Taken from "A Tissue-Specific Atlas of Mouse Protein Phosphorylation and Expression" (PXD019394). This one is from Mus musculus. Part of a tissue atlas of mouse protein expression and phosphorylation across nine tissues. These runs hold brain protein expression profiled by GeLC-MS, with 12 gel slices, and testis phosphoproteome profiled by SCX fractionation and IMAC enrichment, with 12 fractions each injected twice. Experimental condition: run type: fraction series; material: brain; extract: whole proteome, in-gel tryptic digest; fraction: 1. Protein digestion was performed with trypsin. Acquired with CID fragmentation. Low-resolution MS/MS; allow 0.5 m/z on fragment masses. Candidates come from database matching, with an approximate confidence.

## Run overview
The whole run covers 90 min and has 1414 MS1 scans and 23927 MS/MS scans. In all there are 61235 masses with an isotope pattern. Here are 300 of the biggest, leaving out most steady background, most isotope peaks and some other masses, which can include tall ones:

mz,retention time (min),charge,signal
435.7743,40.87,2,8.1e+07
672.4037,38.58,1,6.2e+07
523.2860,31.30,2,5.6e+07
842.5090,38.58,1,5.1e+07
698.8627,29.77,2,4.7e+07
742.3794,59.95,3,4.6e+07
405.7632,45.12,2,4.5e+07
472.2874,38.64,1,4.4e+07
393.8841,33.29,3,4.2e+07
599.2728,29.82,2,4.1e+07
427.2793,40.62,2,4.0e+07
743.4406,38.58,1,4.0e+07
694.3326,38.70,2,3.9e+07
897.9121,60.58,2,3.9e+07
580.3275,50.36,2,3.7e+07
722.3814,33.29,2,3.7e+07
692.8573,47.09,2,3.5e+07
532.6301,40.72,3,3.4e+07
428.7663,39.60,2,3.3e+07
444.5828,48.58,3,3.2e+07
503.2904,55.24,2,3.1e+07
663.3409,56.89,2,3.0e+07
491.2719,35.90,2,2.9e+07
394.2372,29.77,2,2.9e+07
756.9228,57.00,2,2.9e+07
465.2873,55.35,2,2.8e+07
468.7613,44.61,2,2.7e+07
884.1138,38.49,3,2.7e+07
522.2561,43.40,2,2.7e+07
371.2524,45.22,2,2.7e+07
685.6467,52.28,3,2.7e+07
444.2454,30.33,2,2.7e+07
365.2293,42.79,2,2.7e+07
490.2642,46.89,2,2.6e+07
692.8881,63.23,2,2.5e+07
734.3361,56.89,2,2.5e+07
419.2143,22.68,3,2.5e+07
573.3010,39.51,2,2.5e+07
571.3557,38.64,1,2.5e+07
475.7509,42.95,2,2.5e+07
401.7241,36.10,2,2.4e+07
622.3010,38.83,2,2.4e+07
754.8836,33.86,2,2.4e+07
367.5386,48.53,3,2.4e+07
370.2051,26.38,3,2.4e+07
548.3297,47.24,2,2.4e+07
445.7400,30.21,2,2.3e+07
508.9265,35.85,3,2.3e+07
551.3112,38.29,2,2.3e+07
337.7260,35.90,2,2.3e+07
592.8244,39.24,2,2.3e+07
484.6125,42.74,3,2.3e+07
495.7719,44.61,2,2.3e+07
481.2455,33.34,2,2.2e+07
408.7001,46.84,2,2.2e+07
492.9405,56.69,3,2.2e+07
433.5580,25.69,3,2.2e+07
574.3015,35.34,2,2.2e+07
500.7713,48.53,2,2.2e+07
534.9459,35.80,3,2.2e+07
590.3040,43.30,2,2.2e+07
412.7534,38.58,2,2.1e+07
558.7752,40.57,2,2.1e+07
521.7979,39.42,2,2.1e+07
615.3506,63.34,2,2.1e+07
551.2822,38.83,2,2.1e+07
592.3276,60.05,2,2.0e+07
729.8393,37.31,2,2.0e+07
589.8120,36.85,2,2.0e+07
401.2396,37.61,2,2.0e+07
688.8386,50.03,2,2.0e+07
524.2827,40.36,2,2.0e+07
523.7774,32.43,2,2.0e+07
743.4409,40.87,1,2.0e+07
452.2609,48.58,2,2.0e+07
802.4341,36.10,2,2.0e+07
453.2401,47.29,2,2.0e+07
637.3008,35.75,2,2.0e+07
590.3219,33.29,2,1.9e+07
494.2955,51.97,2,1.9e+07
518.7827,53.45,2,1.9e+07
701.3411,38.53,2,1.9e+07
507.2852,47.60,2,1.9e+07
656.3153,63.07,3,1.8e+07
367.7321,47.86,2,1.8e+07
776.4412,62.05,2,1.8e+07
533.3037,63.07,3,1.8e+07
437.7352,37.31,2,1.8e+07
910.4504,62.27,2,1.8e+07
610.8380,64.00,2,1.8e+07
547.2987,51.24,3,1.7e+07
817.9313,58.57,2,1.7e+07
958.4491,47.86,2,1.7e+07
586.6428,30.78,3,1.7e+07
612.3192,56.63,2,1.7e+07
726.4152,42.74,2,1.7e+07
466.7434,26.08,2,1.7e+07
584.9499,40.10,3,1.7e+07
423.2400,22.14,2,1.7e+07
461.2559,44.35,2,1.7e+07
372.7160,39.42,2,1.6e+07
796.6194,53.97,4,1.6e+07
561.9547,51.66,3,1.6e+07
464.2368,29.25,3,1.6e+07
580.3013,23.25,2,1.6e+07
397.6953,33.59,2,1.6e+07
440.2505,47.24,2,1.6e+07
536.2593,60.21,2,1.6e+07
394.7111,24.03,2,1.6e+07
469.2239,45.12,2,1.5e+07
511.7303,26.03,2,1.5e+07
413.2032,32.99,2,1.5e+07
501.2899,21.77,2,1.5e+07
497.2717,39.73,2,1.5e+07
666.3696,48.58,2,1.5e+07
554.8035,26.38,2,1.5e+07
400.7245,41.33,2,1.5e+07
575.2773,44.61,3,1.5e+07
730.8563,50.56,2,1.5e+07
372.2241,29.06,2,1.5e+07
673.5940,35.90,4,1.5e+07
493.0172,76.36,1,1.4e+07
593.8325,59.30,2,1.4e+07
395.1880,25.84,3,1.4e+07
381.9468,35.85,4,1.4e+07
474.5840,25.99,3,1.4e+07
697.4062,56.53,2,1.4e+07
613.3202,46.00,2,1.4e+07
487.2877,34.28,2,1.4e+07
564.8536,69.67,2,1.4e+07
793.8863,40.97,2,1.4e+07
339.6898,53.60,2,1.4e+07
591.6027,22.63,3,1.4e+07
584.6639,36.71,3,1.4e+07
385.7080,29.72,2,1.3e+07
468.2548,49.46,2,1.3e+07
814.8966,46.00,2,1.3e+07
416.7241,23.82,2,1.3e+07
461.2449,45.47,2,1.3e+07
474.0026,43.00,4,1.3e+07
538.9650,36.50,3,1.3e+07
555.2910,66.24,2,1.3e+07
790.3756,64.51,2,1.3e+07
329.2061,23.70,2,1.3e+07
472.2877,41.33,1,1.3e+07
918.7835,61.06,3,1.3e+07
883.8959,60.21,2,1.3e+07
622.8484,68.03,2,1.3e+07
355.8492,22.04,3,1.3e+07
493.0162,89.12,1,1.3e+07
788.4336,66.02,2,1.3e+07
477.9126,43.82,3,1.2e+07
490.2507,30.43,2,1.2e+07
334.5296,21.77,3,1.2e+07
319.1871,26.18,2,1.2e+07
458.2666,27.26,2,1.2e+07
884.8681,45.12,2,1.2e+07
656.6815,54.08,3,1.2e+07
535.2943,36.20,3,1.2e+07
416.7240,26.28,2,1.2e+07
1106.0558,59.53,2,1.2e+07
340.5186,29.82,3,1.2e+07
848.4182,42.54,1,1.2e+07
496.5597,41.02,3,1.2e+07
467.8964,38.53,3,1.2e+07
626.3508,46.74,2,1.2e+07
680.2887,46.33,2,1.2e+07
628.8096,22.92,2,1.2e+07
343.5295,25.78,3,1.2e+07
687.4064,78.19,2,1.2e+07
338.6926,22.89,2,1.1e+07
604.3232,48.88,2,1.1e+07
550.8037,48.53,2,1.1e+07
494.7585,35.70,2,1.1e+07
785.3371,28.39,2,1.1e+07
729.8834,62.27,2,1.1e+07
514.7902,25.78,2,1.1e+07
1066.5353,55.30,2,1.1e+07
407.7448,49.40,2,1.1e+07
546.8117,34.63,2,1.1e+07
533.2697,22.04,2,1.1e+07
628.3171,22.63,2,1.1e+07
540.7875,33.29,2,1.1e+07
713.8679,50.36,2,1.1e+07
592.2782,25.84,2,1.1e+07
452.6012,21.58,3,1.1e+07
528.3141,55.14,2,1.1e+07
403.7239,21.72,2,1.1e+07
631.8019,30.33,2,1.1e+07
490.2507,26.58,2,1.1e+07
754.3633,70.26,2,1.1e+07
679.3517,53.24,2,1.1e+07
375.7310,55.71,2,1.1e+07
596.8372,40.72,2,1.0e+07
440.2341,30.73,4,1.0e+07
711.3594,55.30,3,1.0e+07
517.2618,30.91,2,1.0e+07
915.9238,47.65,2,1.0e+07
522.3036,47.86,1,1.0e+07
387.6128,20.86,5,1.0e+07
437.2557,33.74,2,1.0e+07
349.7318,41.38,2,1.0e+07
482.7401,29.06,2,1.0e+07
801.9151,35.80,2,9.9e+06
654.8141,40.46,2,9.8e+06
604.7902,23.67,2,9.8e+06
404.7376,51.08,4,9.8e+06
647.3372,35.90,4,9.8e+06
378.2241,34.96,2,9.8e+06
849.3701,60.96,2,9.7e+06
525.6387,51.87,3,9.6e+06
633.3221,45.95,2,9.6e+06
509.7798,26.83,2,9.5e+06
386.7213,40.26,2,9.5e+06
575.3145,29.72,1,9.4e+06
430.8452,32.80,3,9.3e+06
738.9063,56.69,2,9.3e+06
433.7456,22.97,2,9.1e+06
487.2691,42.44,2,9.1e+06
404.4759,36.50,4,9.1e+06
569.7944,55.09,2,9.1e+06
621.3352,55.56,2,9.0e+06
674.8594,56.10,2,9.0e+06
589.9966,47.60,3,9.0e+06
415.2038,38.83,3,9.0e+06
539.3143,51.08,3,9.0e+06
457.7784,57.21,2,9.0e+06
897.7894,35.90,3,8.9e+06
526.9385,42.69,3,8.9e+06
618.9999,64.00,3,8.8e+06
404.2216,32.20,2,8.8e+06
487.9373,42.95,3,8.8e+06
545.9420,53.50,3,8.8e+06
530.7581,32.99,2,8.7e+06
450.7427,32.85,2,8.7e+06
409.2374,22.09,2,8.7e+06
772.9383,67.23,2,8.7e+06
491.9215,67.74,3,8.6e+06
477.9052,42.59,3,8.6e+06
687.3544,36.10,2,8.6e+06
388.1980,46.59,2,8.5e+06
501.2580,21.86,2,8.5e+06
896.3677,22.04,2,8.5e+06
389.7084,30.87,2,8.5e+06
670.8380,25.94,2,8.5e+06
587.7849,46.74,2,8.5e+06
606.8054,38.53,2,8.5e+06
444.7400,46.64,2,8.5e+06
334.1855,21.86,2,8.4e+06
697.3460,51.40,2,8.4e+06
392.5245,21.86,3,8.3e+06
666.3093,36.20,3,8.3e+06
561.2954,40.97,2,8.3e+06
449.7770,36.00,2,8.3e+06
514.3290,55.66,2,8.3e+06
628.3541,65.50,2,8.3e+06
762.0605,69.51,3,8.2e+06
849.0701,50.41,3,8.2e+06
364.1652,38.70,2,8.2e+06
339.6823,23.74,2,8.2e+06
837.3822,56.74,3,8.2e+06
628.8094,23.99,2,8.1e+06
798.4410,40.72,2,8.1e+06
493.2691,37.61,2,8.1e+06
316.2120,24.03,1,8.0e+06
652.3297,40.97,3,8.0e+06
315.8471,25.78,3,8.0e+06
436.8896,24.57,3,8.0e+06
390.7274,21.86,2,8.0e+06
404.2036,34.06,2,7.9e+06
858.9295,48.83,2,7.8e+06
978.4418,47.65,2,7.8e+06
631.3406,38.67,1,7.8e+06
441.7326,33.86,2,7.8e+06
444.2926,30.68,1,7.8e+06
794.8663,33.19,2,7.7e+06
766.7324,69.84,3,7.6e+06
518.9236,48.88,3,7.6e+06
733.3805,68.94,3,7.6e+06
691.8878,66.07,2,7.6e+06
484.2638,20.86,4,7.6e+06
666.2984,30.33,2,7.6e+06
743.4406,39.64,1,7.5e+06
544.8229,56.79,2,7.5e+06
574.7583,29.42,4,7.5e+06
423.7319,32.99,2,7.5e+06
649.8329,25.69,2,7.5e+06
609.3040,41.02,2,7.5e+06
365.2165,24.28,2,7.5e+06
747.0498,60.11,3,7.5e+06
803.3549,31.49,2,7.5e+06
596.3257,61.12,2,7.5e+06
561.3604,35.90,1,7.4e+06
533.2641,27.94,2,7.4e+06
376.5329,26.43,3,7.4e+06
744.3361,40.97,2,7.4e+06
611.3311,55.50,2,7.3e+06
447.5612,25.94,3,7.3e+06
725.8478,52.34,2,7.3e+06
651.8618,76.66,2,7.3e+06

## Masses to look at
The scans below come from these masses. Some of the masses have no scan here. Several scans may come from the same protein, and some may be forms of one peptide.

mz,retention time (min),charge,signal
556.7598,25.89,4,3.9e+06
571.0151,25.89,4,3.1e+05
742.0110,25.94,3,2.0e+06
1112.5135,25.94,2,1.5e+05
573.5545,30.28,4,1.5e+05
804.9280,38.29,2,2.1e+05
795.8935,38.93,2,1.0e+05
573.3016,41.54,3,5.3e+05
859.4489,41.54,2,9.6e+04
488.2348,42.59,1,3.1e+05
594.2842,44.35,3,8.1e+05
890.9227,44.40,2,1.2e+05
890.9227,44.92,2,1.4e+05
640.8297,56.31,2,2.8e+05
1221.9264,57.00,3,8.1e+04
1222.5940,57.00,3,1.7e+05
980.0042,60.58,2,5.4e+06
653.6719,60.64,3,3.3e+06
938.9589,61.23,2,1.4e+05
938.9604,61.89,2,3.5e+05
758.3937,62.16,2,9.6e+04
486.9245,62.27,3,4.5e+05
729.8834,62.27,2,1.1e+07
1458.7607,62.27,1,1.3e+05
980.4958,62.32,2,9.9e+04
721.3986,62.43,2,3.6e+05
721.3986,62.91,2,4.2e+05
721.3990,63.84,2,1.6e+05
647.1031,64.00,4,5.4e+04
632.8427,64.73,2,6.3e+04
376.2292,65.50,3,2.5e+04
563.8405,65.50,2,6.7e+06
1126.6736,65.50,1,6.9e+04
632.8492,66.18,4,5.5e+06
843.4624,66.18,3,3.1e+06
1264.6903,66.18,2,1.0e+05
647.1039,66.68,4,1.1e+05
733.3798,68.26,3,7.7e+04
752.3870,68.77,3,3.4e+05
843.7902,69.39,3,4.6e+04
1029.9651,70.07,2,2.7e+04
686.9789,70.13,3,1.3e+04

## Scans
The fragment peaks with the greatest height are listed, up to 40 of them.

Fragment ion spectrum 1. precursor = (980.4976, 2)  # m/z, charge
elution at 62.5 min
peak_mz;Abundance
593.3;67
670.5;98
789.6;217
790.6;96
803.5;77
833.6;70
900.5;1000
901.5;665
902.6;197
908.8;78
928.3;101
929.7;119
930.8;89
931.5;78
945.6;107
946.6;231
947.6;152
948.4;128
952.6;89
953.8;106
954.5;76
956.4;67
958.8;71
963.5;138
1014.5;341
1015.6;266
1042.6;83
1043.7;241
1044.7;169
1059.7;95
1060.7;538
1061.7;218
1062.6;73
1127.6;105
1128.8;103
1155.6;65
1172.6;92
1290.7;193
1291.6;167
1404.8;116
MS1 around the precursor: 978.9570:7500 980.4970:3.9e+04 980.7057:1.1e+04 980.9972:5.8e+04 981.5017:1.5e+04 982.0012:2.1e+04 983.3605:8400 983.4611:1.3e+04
Candidate sequences:
- ITN(deam)QVIYLNPPIEEC(cam)R 0.55
- ITNQ(deam)VIYLNPPIEEC(cam)R 0.25
- something unlisted 0.20
Localization is not certain.
Peak identities (top candidate): y7 at 900.5, y7 13C at 901.5, b9 at 1060.7, y8 at 1014.5, y8 13C at 1015.6, b9-NH3 at 1043.7, b8 at 946.6, b9 13C at 1061.7, y10 at 1290.7, b9-NH3 13C at 1044.7, y10 13C at 1291.6, b8 13C at 947.6, y9 at 1127.6, b6 at 670.5, b9-H2O at 1042.6, y6 at 803.5, b7 at 833.6, y4 at 593.3

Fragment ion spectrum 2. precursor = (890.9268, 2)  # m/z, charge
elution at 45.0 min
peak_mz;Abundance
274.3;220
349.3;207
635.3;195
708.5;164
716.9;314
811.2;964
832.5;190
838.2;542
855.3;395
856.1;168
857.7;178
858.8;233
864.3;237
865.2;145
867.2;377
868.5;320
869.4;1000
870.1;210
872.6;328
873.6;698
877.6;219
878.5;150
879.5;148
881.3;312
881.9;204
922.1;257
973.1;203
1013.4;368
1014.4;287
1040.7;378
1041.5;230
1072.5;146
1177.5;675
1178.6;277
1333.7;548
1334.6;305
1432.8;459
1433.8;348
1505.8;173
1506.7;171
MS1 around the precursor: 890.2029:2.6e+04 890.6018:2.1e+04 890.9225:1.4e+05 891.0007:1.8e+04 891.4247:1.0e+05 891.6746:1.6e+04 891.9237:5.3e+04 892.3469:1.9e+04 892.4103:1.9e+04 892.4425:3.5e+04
Candidate sequences:
- (cam)-YQVGVHYELTEEEK 0.60
- something unlisted 0.40
Peak identities: y9 at 1177.5, y11 at 1333.7, y12 at 1432.8, y8 at 1040.7, y12 13C at 1433.8, y12 2+ at 716.9, y11 13C at 1334.6, y9 13C at 1178.6, y8 13C at 1041.5, y7 at 877.6, b2 at 349.3, precursor-H2O 2+ at 881.9, y5 at 635.3, b12 at 1505.8, b12 13C at 1506.7, y7 13C at 878.5

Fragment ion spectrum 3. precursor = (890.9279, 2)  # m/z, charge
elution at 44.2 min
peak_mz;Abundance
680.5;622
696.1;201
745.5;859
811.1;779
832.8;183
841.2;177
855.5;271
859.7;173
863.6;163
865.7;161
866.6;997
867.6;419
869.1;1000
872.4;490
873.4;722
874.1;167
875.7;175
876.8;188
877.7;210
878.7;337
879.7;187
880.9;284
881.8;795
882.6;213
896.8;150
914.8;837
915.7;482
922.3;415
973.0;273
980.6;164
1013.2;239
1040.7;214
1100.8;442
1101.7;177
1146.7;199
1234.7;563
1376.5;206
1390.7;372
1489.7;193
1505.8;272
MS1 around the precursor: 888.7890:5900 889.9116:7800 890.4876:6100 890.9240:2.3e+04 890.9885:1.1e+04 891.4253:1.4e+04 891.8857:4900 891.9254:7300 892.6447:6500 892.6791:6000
Candidate sequences:
- YQVGVH(cam)YELTEEEK 0.75
- something unlisted 0.25
Peak identities: y12 2+ at 745.5, precursor-H2O 2+ at 881.8, y9 at 1234.7, y11 at 1390.7, b12 at 1505.8, y8 at 1040.7, y7 at 877.7, b11 at 1376.5, y11 2+ at 696.1, b9 at 1146.7, y12 at 1489.7

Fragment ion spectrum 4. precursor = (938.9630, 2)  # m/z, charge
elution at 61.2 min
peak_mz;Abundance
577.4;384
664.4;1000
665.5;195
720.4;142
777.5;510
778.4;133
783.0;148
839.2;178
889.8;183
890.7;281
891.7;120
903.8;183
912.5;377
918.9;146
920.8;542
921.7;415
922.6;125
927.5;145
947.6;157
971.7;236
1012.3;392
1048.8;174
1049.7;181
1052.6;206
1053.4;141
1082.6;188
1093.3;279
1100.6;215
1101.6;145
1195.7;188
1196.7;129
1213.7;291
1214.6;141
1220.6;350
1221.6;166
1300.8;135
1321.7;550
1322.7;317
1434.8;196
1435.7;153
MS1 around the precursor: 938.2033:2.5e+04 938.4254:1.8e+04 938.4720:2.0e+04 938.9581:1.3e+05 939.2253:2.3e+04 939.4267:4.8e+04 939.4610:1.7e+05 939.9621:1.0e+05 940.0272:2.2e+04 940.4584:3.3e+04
Candidate sequences:
- EALELTD(cam)TGLLSGSEER 0.90
Peak identities: y6 at 664.4, y12 at 1321.7, y7 at 777.5, y5 at 577.4, b8-H2O at 912.5, y11 at 1220.6, y12 13C at 1322.7, b11 at 1213.7, y8 at 890.7, b10 at 1100.6, y13 at 1434.8, y6 13C at 665.5, b10-H2O at 1082.6, b11-H2O at 1195.7, y15 2+ at 839.2, y11 13C at 1221.6, y9 at 947.6, y13 13C at 1435.7, b10 13C at 1101.6, b11 13C at 1214.6, b12 at 1300.8, y7 13C at 778.4, b11-H2O 13C at 1196.7, y8 13C at 891.7

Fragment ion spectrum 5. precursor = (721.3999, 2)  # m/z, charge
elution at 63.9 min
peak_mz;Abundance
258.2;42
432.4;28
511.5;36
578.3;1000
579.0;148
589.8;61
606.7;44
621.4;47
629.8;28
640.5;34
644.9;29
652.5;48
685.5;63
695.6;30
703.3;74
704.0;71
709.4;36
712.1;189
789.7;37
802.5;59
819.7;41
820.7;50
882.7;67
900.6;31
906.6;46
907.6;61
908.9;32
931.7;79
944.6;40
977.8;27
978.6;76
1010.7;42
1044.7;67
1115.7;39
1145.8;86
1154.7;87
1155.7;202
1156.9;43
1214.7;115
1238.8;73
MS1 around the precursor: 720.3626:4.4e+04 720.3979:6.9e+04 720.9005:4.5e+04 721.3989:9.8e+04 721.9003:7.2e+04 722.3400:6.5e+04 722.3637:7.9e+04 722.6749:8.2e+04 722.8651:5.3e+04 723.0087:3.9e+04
Candidate sequences:
- VQVALEELQD(cam)LK 0.60
- VQVALEELQDLK(cam) 0.10
- something unlisted 0.30
Localization is not certain.
Peak identities (top candidate): precursor-H2O 2+ at 712.1, y10 at 1214.7, a10 at 1154.7, y7 at 931.7, y8 at 1044.7, b8 at 882.7, y6 at 802.5, b9 at 1010.7, y9 at 1115.7, b5 at 511.5, b6 at 640.5, y3 at 432.4

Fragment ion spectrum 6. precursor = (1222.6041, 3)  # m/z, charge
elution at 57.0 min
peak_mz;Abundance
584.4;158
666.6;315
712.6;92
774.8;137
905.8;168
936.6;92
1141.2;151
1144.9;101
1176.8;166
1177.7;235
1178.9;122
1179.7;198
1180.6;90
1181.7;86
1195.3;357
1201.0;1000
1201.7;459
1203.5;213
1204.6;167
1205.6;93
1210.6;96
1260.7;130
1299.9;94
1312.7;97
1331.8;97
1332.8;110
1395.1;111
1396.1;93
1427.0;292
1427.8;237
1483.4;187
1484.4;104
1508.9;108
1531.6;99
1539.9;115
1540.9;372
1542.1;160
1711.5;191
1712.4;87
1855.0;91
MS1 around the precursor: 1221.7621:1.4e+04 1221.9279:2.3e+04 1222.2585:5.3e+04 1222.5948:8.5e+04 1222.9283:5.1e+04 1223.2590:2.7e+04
Candidate sequences:
- AWTQVLLGQAEDKAEVDM(ox)DTDAPQVSHKPGGEPK selected as M+2 0.85
- something unlisted 0.15
Peak identities: b28 2+ at 1540.9, y13 2+ at 666.6, y27 2+ at 1427.0, b11-H2O at 1179.7, y28 2+ at 1483.4, y17 2+ at 905.8, y22 2+ at 1176.8, y6 at 584.4, b32 3+ at 1141.2, y12 at 1260.7, y29 2+ at 1539.9, y13 at 1331.8, b12 at 1312.7, y7 or y20-H2O 3+ at 712.6, y9 at 936.6, b17 at 1855.0, b11-H2O 13C at 1180.6

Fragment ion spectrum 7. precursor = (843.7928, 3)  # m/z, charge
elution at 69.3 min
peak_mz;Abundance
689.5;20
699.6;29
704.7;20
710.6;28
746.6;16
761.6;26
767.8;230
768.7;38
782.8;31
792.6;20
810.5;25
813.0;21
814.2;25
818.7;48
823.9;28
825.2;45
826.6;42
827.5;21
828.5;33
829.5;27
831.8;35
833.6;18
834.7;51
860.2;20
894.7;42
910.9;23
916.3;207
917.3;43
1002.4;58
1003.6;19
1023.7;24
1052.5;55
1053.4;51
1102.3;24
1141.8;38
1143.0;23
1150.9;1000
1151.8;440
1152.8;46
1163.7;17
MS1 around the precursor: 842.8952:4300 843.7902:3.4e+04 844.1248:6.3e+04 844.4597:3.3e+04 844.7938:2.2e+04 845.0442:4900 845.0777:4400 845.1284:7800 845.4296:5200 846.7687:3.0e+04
Candidate sequences:
- TKPVTGN(deam)LRPEEALQALTIYEGK 0.50
- TKPVTGNLRPEEALQ(deam)ALTIYEGK 0.35
- something unlisted 0.15
Localization is not certain.
Peak identities (top candidate): y21 2+ at 1150.9, y21 3+ at 767.8, y16 2+ at 916.3, y18 2+ at 1002.4, b15 2+ at 818.7, y8 at 894.7, b7 at 699.6, y6 at 710.6, y20 2+ at 1102.3

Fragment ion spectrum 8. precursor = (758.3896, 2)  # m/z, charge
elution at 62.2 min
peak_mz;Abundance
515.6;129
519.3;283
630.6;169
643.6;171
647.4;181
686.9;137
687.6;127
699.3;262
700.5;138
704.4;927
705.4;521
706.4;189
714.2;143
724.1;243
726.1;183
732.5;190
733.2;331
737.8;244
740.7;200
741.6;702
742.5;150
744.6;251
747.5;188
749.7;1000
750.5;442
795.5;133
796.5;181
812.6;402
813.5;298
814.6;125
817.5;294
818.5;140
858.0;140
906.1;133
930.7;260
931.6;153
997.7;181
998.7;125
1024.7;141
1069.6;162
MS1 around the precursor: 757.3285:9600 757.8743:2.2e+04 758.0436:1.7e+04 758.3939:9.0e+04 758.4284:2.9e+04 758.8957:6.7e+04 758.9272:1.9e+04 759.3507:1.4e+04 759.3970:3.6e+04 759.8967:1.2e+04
Candidate sequences:
- AWTQVLLGQAED(cam)K 0.25
- AWTQVLLGQAE(cam)DK 0.25
- something unlisted 0.50
Localization is not certain.
Peak identities (top candidate): precursor-H2O 2+ at 749.7, y6 at 704.4, y6 13C at 705.4, b7 at 812.6, y7 at 817.5, y4 at 519.3, y8 at 930.7, b9 at 997.7, y5 at 647.4, y8 13C at 931.6, y7 13C at 818.5, b7-NH3 at 795.5, y9 2+ at 515.6, b9 13C at 998.7

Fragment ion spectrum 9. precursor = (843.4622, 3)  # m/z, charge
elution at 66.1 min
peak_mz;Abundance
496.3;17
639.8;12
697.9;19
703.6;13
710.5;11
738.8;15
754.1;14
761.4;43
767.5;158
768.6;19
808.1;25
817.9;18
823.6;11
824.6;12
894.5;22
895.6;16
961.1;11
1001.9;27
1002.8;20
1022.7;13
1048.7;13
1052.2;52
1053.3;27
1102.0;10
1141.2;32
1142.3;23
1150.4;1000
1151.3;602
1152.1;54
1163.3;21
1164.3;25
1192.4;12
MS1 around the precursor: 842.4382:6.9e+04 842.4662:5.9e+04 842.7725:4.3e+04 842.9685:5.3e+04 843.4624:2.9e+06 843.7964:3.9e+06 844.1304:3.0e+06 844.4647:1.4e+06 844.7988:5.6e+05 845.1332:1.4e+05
Candidate sequences:
- TKPVTGNLRPEEALQALTIYEGK 0.99
Peak identities: y21 2+ at 1150.4, y21 3+ at 767.5, y19 2+ at 1052.2, y21-H2O 2+ at 1141.2, y18 2+ at 1001.9, y8 at 894.5, b21 2+ at 1163.3, y8 13C at 895.6

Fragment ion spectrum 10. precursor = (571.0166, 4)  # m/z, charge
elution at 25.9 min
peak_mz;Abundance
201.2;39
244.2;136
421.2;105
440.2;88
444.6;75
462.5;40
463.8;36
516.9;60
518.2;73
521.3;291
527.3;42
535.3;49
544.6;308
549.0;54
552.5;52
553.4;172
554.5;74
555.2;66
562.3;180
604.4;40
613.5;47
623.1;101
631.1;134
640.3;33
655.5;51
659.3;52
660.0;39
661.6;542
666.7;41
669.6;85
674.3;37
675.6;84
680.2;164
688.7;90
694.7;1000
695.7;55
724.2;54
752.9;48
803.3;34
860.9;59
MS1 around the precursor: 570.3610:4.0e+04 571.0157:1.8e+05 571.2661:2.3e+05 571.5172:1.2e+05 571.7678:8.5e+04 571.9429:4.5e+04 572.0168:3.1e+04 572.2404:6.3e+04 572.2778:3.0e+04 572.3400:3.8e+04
Candidate sequences: unidentified

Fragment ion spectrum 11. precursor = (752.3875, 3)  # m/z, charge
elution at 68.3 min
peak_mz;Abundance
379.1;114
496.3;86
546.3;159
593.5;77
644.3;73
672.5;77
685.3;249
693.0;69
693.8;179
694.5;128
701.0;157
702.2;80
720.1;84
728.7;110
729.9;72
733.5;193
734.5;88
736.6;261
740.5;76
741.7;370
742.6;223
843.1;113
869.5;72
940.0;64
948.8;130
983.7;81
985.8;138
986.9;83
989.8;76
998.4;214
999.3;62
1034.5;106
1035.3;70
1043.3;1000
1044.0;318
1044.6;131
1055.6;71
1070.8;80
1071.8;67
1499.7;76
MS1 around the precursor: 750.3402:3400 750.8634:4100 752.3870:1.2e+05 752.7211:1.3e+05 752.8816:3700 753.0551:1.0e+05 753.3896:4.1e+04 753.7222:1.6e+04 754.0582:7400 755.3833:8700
Candidate sequences:
- AVDD(cam)LNLHSYSNLPIWVNK 0.45
- AVD(cam)DLNLHSYSNLPIWVNK 0.15
- AVDDLNLH(cam)SYSNLPIWVNK 0.10
- something unlisted 0.30
Localization is not certain.
Peak identities (top candidate): y17 2+ at 1043.3, b13-H2O 2+ or b13-NH3 2+ at 741.7, b6 at 685.3, b17 2+ at 998.4, b12 2+ at 693.8, y4 at 546.3, y16 2+ at 985.8, b16 2+ at 948.8, y6 2+ at 379.1, y14 2+ at 843.1, y8 at 983.7, y9 at 1070.8, b10 2+ at 593.5, b13 at 1499.7, y7 at 869.5, y9 13C at 1071.8

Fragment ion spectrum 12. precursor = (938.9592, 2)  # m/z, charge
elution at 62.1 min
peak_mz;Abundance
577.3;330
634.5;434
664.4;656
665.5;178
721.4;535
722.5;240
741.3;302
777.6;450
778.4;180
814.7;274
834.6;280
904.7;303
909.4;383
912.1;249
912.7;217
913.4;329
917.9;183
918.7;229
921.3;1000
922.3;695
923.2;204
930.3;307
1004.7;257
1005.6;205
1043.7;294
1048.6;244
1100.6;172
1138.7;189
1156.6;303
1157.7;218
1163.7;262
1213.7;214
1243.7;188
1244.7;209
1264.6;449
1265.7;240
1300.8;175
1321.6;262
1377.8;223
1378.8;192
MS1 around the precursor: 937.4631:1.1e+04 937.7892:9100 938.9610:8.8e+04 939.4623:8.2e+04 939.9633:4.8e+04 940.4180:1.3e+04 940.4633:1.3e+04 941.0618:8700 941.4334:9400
Candidate sequences:
- EALE(cam)LTDTGLLSGSEER 0.15
- E(cam)ALELTDTGLLSGSEER 0.10
- (cam)-EALELTDTGLLSGSEER 0.10
- something unlisted 0.65
Localization is not certain.
Peak identities (top candidate): y6 at 664.4, y7 at 777.6, y12 at 1264.6, y5 at 577.3, precursor-H2O 2+ at 930.3, y11 at 1163.7, y10 at 1048.6, y12 13C at 1265.7, y13 at 1377.8, b11 at 1213.7, y13 13C at 1378.8, y7 13C at 778.4, y6 13C at 665.5, b12 at 1300.8, b10 at 1100.6

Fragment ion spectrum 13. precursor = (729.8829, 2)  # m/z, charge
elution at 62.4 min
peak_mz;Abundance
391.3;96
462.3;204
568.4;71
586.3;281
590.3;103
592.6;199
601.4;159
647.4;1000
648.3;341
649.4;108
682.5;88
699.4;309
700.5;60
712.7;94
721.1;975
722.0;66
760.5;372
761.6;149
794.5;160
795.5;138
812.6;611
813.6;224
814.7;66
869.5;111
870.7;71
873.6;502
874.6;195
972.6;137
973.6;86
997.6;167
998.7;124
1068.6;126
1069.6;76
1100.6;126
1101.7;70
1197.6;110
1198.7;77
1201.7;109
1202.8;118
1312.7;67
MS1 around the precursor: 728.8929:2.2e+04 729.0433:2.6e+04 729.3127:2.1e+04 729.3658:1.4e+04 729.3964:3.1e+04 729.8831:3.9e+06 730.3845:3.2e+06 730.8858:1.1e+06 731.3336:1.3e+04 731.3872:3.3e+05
Candidate sequences:
- AWTQVLLGQAEDK 0.99
Peak identities: y6 at 647.4, precursor-H2O 2+ at 721.1, b7 at 812.6, y8 at 873.6, y7 at 760.5, y6 13C at 648.3, b6 at 699.4, b5 at 586.3, b7 13C at 813.6, y4 at 462.3, y11-H2O 2+ at 592.6, y8 13C at 874.6, b9 at 997.6, b7-H2O at 794.5, y11 2+ at 601.4, y7 13C at 761.6, y9 at 972.6, b10 at 1068.6, y10 at 1100.6, b9 13C at 998.7, b8 at 869.5, b11 at 1197.6, y11 at 1201.7, y5 at 590.3, y3 at 391.3, b6-NH3 at 682.5, y9 13C at 973.6, b11 13C at 1198.7, b10 13C at 1069.6, b5-H2O at 568.4, y10 13C at 1101.7, b12 at 1312.7, b6 13C at 700.5

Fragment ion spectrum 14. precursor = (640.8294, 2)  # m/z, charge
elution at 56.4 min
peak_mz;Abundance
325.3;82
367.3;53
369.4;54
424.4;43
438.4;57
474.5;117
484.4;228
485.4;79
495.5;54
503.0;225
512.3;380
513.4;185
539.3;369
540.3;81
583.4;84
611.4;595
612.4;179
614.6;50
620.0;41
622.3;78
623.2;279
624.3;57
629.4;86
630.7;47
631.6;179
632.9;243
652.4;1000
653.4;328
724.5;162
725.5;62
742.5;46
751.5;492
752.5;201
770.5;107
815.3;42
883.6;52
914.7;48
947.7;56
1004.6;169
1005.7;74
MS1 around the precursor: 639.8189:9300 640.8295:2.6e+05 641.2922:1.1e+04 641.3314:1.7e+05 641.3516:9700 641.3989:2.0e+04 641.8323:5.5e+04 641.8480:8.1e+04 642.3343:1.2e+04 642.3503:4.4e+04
Candidate sequences:
- EFGPVVID(cam)YGK 0.75
- something unlisted 0.25
Peak identities: y5 at 652.4, b6-H2O at 611.4, y6 at 751.5, b5-H2O at 512.3, y4 at 539.3, y5 13C at 653.4, y9 2+ at 503.0, y6 13C at 752.5, b6-H2O 13C at 612.4, y9 at 1004.6, b7-H2O at 724.5, y8 2+ at 474.5, b6 at 629.4, y4 13C at 540.3, y9 13C at 1005.7, y8 at 947.7, y3 at 367.3, b8 at 914.7, b7 at 742.5

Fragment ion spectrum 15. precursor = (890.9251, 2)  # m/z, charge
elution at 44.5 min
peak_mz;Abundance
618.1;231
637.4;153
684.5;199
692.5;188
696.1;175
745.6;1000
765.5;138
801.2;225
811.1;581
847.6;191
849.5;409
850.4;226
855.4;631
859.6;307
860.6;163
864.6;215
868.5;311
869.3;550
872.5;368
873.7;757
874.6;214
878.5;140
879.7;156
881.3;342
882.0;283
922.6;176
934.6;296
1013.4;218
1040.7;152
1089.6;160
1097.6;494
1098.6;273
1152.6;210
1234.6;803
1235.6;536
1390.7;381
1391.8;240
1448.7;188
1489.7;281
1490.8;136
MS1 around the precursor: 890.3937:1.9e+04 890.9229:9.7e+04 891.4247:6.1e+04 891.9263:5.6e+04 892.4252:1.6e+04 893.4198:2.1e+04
Candidate sequences:
- YQVGVHYELTEEE(cam)K 0.50
- YQVGVHYELTE(cam)EEK 0.10
- YQVGVHYELTEE(cam)EK 0.10
- something unlisted 0.30
Localization is not certain.
Peak identities (top candidate): y12 2+ at 745.6, y9 at 1234.6, y9 13C at 1235.6, y8 at 1097.6, y11 at 1390.7, y7 at 934.6, precursor-H2O 2+ at 882.0, y12 at 1489.7, y8 13C at 1098.6, y11 13C at 1391.8, y9 2+ at 618.1, b6 at 684.5, b7 at 847.6, y5 at 692.5, b12 at 1448.7, y11 2+ at 696.1, b9 at 1089.6, y12 13C at 1490.8

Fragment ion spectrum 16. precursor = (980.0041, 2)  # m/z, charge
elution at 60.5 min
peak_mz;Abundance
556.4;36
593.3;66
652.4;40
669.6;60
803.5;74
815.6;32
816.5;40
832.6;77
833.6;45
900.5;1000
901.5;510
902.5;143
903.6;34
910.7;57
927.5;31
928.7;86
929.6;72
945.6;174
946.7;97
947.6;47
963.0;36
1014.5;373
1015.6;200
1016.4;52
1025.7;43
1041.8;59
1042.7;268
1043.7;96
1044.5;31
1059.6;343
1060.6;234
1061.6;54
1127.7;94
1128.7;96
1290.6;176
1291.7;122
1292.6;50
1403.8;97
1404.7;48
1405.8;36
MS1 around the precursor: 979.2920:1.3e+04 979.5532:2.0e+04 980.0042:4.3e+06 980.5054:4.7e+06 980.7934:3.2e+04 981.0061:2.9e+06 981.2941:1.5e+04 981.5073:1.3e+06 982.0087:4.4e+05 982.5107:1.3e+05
Candidate sequences:
- ITNQVIYLNPPIEEC(cam)R 0.99
Peak identities: y7 at 900.5, y7 13C at 901.5, y8 at 1014.5, b9 at 1059.6, b9-NH3 at 1042.7, b9 13C at 1060.6, y8 13C at 1015.6, y10 at 1290.6, b8 at 945.6, y10 13C at 1291.7, y11 at 1403.8, b8 13C at 946.7, a10 at 1128.7, b9-NH3 13C at 1043.7, y9 at 1127.7, b8-NH3 at 928.7, b7 at 832.6, y6 at 803.5, y4 at 593.3, b6 at 669.6, y11 13C at 1404.7, b7 13C at 833.6, b6-NH3 at 652.4, b5 at 556.4, b7-NH3 at 815.6, b8-H2O at 927.5

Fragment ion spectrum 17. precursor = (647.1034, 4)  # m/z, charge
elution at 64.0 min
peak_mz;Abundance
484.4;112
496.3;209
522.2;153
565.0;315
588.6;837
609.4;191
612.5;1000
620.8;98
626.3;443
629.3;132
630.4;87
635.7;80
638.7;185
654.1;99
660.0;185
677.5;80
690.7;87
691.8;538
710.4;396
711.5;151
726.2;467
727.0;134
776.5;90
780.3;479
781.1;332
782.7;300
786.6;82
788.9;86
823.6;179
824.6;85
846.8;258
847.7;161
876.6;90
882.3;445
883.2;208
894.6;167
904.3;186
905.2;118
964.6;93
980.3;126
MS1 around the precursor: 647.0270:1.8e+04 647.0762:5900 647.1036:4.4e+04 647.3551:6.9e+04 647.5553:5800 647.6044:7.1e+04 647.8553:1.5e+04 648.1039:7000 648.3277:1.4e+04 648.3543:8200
Candidate sequences:
- TKPVTGNLRPE(cam)EALQALTIYEGK 0.15
- TKPVTGNLRPEE(cam)ALQALTIYEGK 0.05
- (cam)-TKPVTGNLRPEEALQALTIYEGK 0.05
- TK(cam)PVTGNLRPEEALQALTIYEGK 0.05
- something unlisted 0.70
Localization is not certain.
Peak identities (top candidate): b16 3+ at 588.6, b13 2+ at 726.2, b16 2+ at 882.3, b11 2+ or b17 3+ at 626.3, y6 at 710.4, b15 3+ at 565.0, b14 2+ at 782.7, b15 2+ at 846.8, y4 at 496.3, y5 at 609.4, y7 at 823.6, y8 at 894.6, y6 13C at 711.5, b18-H2O 2+ at 980.3, b9 2+ or b13 3+ at 484.4, y8-H2O at 876.6, b12 2+ at 690.7, y7 13C at 824.6

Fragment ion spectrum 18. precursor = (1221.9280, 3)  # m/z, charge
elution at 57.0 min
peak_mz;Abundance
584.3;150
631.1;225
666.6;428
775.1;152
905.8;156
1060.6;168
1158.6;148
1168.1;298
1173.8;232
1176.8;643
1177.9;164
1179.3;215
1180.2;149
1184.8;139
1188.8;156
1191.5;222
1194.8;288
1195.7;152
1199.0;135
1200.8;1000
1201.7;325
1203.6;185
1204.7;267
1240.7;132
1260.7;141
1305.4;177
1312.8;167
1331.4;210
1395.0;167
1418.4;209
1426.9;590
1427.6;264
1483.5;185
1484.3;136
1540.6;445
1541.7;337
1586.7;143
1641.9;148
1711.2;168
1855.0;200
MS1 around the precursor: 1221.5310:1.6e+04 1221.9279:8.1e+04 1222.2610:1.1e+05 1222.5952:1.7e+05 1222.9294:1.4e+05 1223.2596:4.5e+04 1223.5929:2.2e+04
Candidate sequences:
- AWTQVLLGQAEDKAEVDM(ox)DTDAPQVSHKPGGEPK 0.60
- something unlisted 0.40
Peak identities: y22 2+ at 1176.8, y27 2+ at 1426.9, y13 2+ at 666.6, y12 2+ at 631.1, b17 at 1855.0, y28 2+ at 1483.5, b32 2+ at 1711.2, b12 at 1312.8, y17 2+ at 905.8, y6 at 584.3, y12 at 1260.7

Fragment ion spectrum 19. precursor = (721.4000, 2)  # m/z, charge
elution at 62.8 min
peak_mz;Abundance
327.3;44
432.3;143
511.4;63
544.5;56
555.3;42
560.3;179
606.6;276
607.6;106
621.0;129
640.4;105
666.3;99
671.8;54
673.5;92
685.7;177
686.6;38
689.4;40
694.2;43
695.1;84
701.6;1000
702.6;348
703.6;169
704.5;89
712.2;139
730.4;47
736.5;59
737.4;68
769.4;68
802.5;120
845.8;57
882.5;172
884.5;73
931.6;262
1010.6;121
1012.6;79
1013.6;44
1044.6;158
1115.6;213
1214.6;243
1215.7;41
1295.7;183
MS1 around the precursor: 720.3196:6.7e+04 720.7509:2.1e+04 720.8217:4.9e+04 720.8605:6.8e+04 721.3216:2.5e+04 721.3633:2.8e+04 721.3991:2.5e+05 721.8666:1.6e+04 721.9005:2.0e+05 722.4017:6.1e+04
Candidate sequences:
- VQVALEELQD(cam)LK 0.70
- something unlisted 0.30
Peak identities: y7 at 931.6, y10 at 1214.6, y9 at 1115.6, b11 at 1295.7, y4 at 560.3, b8 at 882.5, y8 at 1044.6, y3 at 432.3, precursor-H2O 2+ at 712.2, b9 at 1010.6, y6 at 802.5, b6 at 640.4, y5 at 673.5, b7 at 769.4, b5 at 511.4, y11 2+ at 671.8, b3 at 327.3, y10 13C at 1215.7

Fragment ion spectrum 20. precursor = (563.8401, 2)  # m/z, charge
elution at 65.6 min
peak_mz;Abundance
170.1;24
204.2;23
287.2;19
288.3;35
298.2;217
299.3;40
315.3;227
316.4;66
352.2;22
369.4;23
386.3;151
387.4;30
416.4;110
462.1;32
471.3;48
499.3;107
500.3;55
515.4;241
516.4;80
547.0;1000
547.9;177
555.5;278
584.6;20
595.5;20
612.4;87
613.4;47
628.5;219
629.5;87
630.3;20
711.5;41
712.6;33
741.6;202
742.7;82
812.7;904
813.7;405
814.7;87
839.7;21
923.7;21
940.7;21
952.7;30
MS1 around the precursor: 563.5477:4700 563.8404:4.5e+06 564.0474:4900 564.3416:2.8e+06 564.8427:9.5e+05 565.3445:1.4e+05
Candidate sequences:
- WQALLVQIR 0.99
Peak identities: y7 at 812.7, y7 13C at 813.7, y4 at 515.4, b2 at 315.3, y5 at 628.5, b2-NH3 at 298.2, y6 at 741.6, b3 at 386.3, y3 at 416.4, b4 at 499.3, y5 13C at 629.5, b5 at 612.4, y6 13C at 742.7, y4 13C at 516.4, a4 at 471.3, b6 at 711.5, y2 at 288.3, b3 13C at 387.4, b8 at 952.7, b3-NH3 at 369.4, y8 at 940.7, y8-NH3 at 923.7, b7 at 839.7, b5-NH3 at 595.5, a2 at 287.2

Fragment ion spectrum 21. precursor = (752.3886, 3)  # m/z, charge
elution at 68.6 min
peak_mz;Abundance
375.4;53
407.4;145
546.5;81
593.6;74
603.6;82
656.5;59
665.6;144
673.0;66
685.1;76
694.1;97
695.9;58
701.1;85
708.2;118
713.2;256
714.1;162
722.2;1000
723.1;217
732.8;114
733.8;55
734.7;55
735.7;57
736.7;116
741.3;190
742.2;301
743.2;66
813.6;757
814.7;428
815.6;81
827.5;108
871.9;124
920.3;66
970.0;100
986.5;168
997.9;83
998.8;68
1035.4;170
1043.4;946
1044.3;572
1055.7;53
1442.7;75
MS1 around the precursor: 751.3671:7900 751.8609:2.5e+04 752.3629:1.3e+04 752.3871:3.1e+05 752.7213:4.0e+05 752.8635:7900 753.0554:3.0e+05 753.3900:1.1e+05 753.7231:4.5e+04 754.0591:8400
Candidate sequences: unknown

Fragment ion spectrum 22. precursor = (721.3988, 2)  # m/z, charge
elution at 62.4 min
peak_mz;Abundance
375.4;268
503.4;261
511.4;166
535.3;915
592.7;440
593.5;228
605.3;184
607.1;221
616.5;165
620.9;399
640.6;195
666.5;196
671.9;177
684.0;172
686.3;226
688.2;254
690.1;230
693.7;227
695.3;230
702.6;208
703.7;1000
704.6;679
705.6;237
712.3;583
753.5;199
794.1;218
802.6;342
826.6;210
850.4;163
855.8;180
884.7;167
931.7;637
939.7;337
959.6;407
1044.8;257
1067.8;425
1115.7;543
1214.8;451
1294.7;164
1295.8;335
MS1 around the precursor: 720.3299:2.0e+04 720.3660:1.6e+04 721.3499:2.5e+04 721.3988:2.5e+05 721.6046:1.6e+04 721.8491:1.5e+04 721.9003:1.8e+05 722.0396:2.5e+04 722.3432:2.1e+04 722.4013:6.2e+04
Candidate sequences:
- VQVALEE(cam)LQDLK 0.90
Peak identities: y7 at 931.7, precursor-H2O 2+ at 712.3, y9 at 1115.7, y10 at 1214.8, b9 at 1067.8, y6 at 802.6, b8 at 939.7, b11 at 1295.8, y3 at 375.4, y4 at 503.4, y8 at 1044.8, b7 at 826.6, b6 at 640.6, y11 2+ at 671.9, b5 at 511.4, y5 at 616.5

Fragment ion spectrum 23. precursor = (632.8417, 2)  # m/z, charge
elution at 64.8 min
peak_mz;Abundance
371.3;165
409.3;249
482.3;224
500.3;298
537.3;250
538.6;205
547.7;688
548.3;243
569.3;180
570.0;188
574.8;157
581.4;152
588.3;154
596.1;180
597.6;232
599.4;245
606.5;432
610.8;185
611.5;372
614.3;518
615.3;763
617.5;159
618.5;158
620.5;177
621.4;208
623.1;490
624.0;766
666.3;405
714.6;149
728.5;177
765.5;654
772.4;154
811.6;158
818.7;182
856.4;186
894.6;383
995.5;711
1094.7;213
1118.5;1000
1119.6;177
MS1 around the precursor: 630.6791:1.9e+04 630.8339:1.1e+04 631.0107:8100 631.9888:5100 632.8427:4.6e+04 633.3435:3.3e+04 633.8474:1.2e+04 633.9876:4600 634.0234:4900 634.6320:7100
Candidate sequences:
- GIVTEVEQYVK 0.99
Peak identities: b10 at 1118.5, precursor-H2O 2+ at 624.0, y8 at 995.5, y9 2+ at 547.7, y6 at 765.5, y5 at 666.3, y7 at 894.6, b5 at 500.3, y4 at 537.3, y3 at 409.3, b6 at 599.4, b5-H2O at 482.3, y9 at 1094.7, b8 at 856.4, b7 at 728.5, b10 13C at 1119.6, b4 at 371.3, b6-H2O at 581.4

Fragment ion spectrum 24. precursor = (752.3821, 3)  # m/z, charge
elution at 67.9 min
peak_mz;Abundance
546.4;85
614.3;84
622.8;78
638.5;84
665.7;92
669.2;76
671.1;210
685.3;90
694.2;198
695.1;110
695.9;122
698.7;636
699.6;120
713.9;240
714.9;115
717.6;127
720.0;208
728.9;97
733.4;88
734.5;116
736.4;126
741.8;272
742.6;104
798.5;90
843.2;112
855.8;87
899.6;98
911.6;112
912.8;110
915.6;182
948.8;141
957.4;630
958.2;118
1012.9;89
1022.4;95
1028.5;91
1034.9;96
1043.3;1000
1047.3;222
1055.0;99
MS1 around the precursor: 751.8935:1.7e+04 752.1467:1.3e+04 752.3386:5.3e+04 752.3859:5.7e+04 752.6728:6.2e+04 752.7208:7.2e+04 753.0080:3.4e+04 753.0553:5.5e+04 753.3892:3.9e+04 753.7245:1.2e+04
Candidate sequences:
- AVD(cam)DLNLHSYSNLPIWVNK 0.50
- AVDD(cam)LNLHSYSNLPIWVNK 0.25
- (cam)-AVDDLNLHSYSNLPIWVNK 0.15
Localization is not certain.
Peak identities (top candidate): y17 2+ at 1043.3, y16 2+ at 957.4, y14 2+ at 843.2, b18 2+ at 1055.0, y15 2+ at 899.6, b9 at 1022.4, b7 at 798.5, b6 at 685.3, y4 at 546.4

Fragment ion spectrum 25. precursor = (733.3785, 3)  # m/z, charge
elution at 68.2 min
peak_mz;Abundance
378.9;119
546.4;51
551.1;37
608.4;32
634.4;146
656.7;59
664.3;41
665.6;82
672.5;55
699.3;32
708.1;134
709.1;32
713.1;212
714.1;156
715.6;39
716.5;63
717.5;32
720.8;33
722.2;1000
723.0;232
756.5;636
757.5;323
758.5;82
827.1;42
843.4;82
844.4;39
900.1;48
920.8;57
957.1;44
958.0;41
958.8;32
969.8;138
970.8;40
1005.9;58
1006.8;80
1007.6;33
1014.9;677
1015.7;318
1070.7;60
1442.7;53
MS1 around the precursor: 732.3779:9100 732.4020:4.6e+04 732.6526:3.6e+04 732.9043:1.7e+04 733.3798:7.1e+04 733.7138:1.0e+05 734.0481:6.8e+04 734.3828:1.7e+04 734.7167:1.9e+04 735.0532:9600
Candidate sequences:
- AVDDLNLHSYSNLPIWVNK 0.99
Peak identities: b13 2+ at 722.2, y17 2+ at 1014.9, y6 at 756.5, y6 13C at 757.5, b13-H2O 2+ at 713.1, b17 2+ at 969.8, y6 2+ at 378.9, y14 2+ at 843.4, b12 2+ at 665.6, y9 at 1070.7, b13 at 1442.7, y4 at 546.4, y16 2+ at 957.1, b15 2+ at 827.1

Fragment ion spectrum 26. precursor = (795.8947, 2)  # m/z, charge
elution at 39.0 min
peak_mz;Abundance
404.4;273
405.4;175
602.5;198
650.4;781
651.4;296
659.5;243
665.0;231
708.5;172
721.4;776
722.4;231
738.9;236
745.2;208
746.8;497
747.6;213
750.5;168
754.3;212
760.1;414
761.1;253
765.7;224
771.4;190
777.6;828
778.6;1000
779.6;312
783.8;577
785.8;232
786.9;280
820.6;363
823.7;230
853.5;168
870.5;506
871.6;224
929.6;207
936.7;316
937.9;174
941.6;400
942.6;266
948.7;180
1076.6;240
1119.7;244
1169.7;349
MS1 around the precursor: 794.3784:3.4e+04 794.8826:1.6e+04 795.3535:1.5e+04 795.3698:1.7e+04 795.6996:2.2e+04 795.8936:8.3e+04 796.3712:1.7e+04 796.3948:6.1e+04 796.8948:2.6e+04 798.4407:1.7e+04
Candidate sequences:
- DSAIQQQVAN(deam)LQM(ox)K 0.80
- DSAIQQQVANLQ(deam)M(ox)K 0.10
- something unlisted 0.10
Localization is not certain.
Peak identities (top candidate): y5 at 650.4, y6 at 721.4, b8 at 870.5, b9 at 941.6, y7 at 820.6, b11 at 1169.7, y5 13C at 651.4, precursor-H2O 2+ at 786.9, b9 13C at 942.6, y11 2+ at 659.5, y9 at 1076.6, y6 13C at 722.4, b8 13C at 871.6, b7 at 771.4, y8 at 948.7, b8-NH3 at 853.5

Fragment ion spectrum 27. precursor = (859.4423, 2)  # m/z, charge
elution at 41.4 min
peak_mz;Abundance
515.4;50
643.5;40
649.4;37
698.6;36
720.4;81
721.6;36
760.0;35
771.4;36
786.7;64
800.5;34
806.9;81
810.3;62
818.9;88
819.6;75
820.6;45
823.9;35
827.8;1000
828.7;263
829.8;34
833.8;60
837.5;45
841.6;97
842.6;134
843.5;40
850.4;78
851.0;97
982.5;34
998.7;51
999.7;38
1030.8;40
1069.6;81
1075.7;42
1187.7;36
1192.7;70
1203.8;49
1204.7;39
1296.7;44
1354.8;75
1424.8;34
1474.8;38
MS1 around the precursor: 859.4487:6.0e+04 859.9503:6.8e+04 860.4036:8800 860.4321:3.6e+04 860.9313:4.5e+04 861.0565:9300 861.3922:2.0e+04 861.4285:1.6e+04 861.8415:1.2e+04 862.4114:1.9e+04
Candidate sequences:
- KDSAIQQQVANLQM(ox)K 0.90
Peak identities: b10 at 1069.6, y6 at 720.4, y7 at 819.6, b9 at 998.7, b5 at 515.4, y10 at 1203.8, y7 13C at 820.6, b12 at 1296.7, y9 at 1075.7, b6 at 643.5, y10 13C at 1204.7, y13 at 1474.8, b9 13C at 999.7, y5 at 649.4, b7 at 771.4, b13 at 1424.8

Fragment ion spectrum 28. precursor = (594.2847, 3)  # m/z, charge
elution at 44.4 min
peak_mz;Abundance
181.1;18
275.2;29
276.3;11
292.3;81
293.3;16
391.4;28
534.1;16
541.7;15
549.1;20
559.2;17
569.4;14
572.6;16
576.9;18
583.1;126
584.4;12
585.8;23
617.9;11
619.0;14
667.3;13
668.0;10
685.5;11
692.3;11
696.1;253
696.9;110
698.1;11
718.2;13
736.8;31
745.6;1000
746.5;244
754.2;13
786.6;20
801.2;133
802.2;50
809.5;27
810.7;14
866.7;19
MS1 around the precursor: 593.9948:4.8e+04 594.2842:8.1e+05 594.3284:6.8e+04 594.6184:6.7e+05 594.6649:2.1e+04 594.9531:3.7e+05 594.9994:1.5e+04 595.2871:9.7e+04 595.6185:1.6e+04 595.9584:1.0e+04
Candidate sequences:
- YQVGVHYELTE(cam)EEK 0.25
- YQVGVHYELTEE(cam)EK 0.20
- YQVGVHYE(cam)LTEEEK 0.15
- YQVGVH(cam)YELTEEEK 0.05
- something unlisted 0.35
Localization is not certain.
Peak identities (top candidate): y12 2+ at 745.6, y11 2+ at 696.1, y13-NH3 2+ at 801.2, b2 at 292.3, b2-NH3 at 275.2, b3 at 391.4

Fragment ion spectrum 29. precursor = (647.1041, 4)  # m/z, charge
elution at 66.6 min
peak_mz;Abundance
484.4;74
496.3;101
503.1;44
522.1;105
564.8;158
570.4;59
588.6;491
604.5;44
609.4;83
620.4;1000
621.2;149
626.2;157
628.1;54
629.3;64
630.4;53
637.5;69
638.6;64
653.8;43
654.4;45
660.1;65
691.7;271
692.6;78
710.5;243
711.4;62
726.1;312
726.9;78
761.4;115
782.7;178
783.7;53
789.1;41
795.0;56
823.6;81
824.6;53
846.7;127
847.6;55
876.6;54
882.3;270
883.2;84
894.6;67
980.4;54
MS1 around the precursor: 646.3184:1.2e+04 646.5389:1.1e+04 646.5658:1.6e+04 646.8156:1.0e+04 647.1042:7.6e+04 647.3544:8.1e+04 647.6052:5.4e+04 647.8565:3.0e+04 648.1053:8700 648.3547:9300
Candidate sequences: no confident match

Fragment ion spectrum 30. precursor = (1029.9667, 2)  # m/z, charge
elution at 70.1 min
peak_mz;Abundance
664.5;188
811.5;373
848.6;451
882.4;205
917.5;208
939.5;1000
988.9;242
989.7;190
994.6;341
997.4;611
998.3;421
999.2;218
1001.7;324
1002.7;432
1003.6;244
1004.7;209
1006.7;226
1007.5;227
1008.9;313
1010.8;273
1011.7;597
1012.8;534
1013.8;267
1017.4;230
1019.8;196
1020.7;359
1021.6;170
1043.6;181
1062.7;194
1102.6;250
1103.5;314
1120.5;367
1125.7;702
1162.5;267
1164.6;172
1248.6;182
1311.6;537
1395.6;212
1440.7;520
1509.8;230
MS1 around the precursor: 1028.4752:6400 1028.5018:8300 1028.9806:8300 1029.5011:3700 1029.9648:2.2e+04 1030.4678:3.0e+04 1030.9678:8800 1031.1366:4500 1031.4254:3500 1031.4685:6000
Candidate sequences:
- YIDNIEGEWGAFNDIM(ox)R 0.99
Peak identities: y8 at 939.5, y9 at 1125.7, y11 at 1311.6, y12 at 1440.7, y6 at 811.5, b9 at 1120.5, precursor-H2O 2+ at 1020.7, b9-NH3 at 1103.5, b9-H2O at 1102.6, b13 at 1509.8, b12 at 1395.6, b8-NH3 at 917.5, y7 at 882.4, y5 at 664.5, b11 at 1248.6

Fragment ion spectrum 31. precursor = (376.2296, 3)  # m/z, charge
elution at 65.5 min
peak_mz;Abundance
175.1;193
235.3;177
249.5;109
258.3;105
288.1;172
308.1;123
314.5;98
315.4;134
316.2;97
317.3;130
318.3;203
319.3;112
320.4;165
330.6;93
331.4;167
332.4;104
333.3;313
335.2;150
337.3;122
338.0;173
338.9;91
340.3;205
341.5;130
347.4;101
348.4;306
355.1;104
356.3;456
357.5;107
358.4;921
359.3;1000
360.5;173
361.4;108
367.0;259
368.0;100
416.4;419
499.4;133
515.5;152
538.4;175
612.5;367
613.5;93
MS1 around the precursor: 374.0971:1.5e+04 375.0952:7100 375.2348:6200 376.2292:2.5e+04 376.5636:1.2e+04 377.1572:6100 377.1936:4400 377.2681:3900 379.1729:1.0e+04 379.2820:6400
Same neutral mass as scan 20, in a different charge state and at about the same time. Shared peaks include scan 20's b4, b5, y2, y3 and y4.
Candidate sequences:
- WQALLVQIR 0.99
Peak identities: a3 at 358.4, b6 2+ at 356.3, y3 at 416.4, b5 at 612.5, y1 at 175.1, y2 at 288.1, y4 at 515.5, b4 at 499.4, y4 2+ at 258.3, b5 13C at 613.5

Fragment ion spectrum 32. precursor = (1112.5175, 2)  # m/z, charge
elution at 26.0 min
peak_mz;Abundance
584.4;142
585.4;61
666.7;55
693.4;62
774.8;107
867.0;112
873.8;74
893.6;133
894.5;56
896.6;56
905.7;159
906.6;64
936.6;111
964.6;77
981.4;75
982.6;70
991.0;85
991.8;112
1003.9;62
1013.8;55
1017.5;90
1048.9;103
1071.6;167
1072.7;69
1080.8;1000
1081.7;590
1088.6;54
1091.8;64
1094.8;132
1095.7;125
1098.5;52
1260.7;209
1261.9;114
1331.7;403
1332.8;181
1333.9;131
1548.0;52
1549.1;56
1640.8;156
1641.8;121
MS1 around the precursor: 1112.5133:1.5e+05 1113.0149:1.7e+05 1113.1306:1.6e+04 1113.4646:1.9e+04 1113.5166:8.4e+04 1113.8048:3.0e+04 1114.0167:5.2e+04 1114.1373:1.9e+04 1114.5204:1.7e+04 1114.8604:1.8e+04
Candidate sequences:
- AEVDM(ox)DTDAPQVSHKPGGEPK 0.90
Peak identities: y13 at 1331.7, y12 at 1260.7, y13 13C at 1332.8, y17 2+ at 905.7, b15 at 1640.8, y6 at 584.4, b8 at 893.6, b15 13C at 1641.8, y12 13C at 1261.9, y9 at 936.6, y15 2+ at 774.8, y10-H2O at 1017.5, b19 2+ at 991.0, b9 at 964.6, y6 13C at 585.4, y17-H2O 2+ at 896.6, y15 13C at 1549.1, b8 13C at 894.5, y15 at 1548.0

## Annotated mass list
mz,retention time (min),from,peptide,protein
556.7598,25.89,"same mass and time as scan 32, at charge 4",AEVDM(ox)DTDAPQVSHKPGGEPK,Dync1h1
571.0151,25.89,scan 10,unassigned,-
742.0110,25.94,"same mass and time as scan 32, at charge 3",AEVDM(ox)DTDAPQVSHKPGGEPK,Dync1h1
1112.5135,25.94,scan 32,AEVDM(ox)DTDAPQVSHKPGGEPK,Dync1h1
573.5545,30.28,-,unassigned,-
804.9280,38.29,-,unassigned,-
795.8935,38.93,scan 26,DSAIQQQVAN(deam)LQM(ox)K (site uncertain),Dync1h1
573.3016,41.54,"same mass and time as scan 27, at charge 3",KDSAIQQQVANLQM(ox)K,Dync1h1
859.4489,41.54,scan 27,KDSAIQQQVANLQM(ox)K,Dync1h1
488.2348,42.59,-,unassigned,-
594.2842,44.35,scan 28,YQVGVHYELTE(cam)EEK (only a guess),"Dync1h1, if the peptide is right"
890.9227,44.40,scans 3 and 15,YQVGVH(cam)YELTEEEK (uncertain),"Dync1h1, if the peptide is right"
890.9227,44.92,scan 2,(cam)-YQVGVHYELTEEEK (uncertain),"Dync1h1, if the peptide is right"
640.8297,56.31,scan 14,EFGPVVID(cam)YGK (uncertain),"Dync1h1, if the peptide is right"
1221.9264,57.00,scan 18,AWTQVLLGQAEDKAEVDM(ox)DTDAPQVSHKPGGEPK (uncertain),"Dync1h1, if the peptide is right"
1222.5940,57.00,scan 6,AWTQVLLGQAEDKAEVDM(ox)DTDAPQVSHKPGGEPK selected as M+2,Dync1h1
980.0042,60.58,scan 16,ITNQVIYLNPPIEEC(cam)R,Dync1h1
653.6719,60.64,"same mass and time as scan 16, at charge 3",ITNQVIYLNPPIEEC(cam)R,Dync1h1
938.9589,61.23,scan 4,EALELTD(cam)TGLLSGSEER,Dync1h1
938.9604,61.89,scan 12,EALE(cam)LTDTGLLSGSEER (only a guess),"Dync1h1, if the peptide is right"
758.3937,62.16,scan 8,AWTQVLLGQAED(cam)K (only a guess),"Dync1h1, if the peptide is right"
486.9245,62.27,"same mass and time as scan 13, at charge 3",AWTQVLLGQAEDK,Dync1h1
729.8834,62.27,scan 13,AWTQVLLGQAEDK,Dync1h1
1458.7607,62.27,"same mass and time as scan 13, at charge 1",AWTQVLLGQAEDK,Dync1h1
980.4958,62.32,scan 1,ITN(deam)QVIYLNPPIEEC(cam)R (uncertain),"Dync1h1, if the peptide is right"
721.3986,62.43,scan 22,VQVALEE(cam)LQDLK,Dync1h1
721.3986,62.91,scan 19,VQVALEELQD(cam)LK (uncertain),"Dync1h1, if the peptide is right"
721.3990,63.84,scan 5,VQVALEELQD(cam)LK (uncertain),"Dync1h1, if the peptide is right"
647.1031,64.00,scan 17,TKPVTGNLRPE(cam)EALQALTIYEGK (only a guess),"Dync1h1, if the peptide is right"
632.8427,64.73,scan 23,GIVTEVEQYVK,Dync1h1
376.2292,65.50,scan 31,WQALLVQIR,Dync1h1
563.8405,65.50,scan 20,WQALLVQIR,Dync1h1
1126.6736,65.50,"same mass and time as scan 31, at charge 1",WQALLVQIR,Dync1h1
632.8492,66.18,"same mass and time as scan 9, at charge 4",TKPVTGNLRPEEALQALTIYEGK,Dync1h1
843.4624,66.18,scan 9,TKPVTGNLRPEEALQALTIYEGK,Dync1h1
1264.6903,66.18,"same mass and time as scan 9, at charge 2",TKPVTGNLRPEEALQALTIYEGK,Dync1h1
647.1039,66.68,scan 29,unassigned,-
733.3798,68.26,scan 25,AVDDLNLHSYSNLPIWVNK,Dync1h1
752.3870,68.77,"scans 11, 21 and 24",AVD(cam)DLNLHSYSNLPIWVNK (site uncertain),Dync1h1
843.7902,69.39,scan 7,TKPVTGN(deam)LRPEEALQALTIYEGK (site uncertain),Dync1h1
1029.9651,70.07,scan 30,YIDNIEGEWGAFNDIM(ox)R,Dync1h1
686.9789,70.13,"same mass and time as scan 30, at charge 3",YIDNIEGEWGAFNDIM(ox)R,Dync1h1

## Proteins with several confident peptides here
- Scans 4, 6, 7, 9, 13, 16, 20, 22, 23, 24, 25, 26, 27, 30, 31 and 32: 13 peptides of Cytoplasmic dynein 1 heavy chain 1 (Dync1h1, Q9JHU4). These scans cover residues 882-900, 919-952, 962-977, 1040-1050, 1077-1085, 1208-1224, 1226-1240, 1262-1284 and 1300-1328 of its 4644 residues. Scans 1, 2, 3, 5, 8, 11, 12, 14, 15, 17, 18, 19 and 28 may belong here too.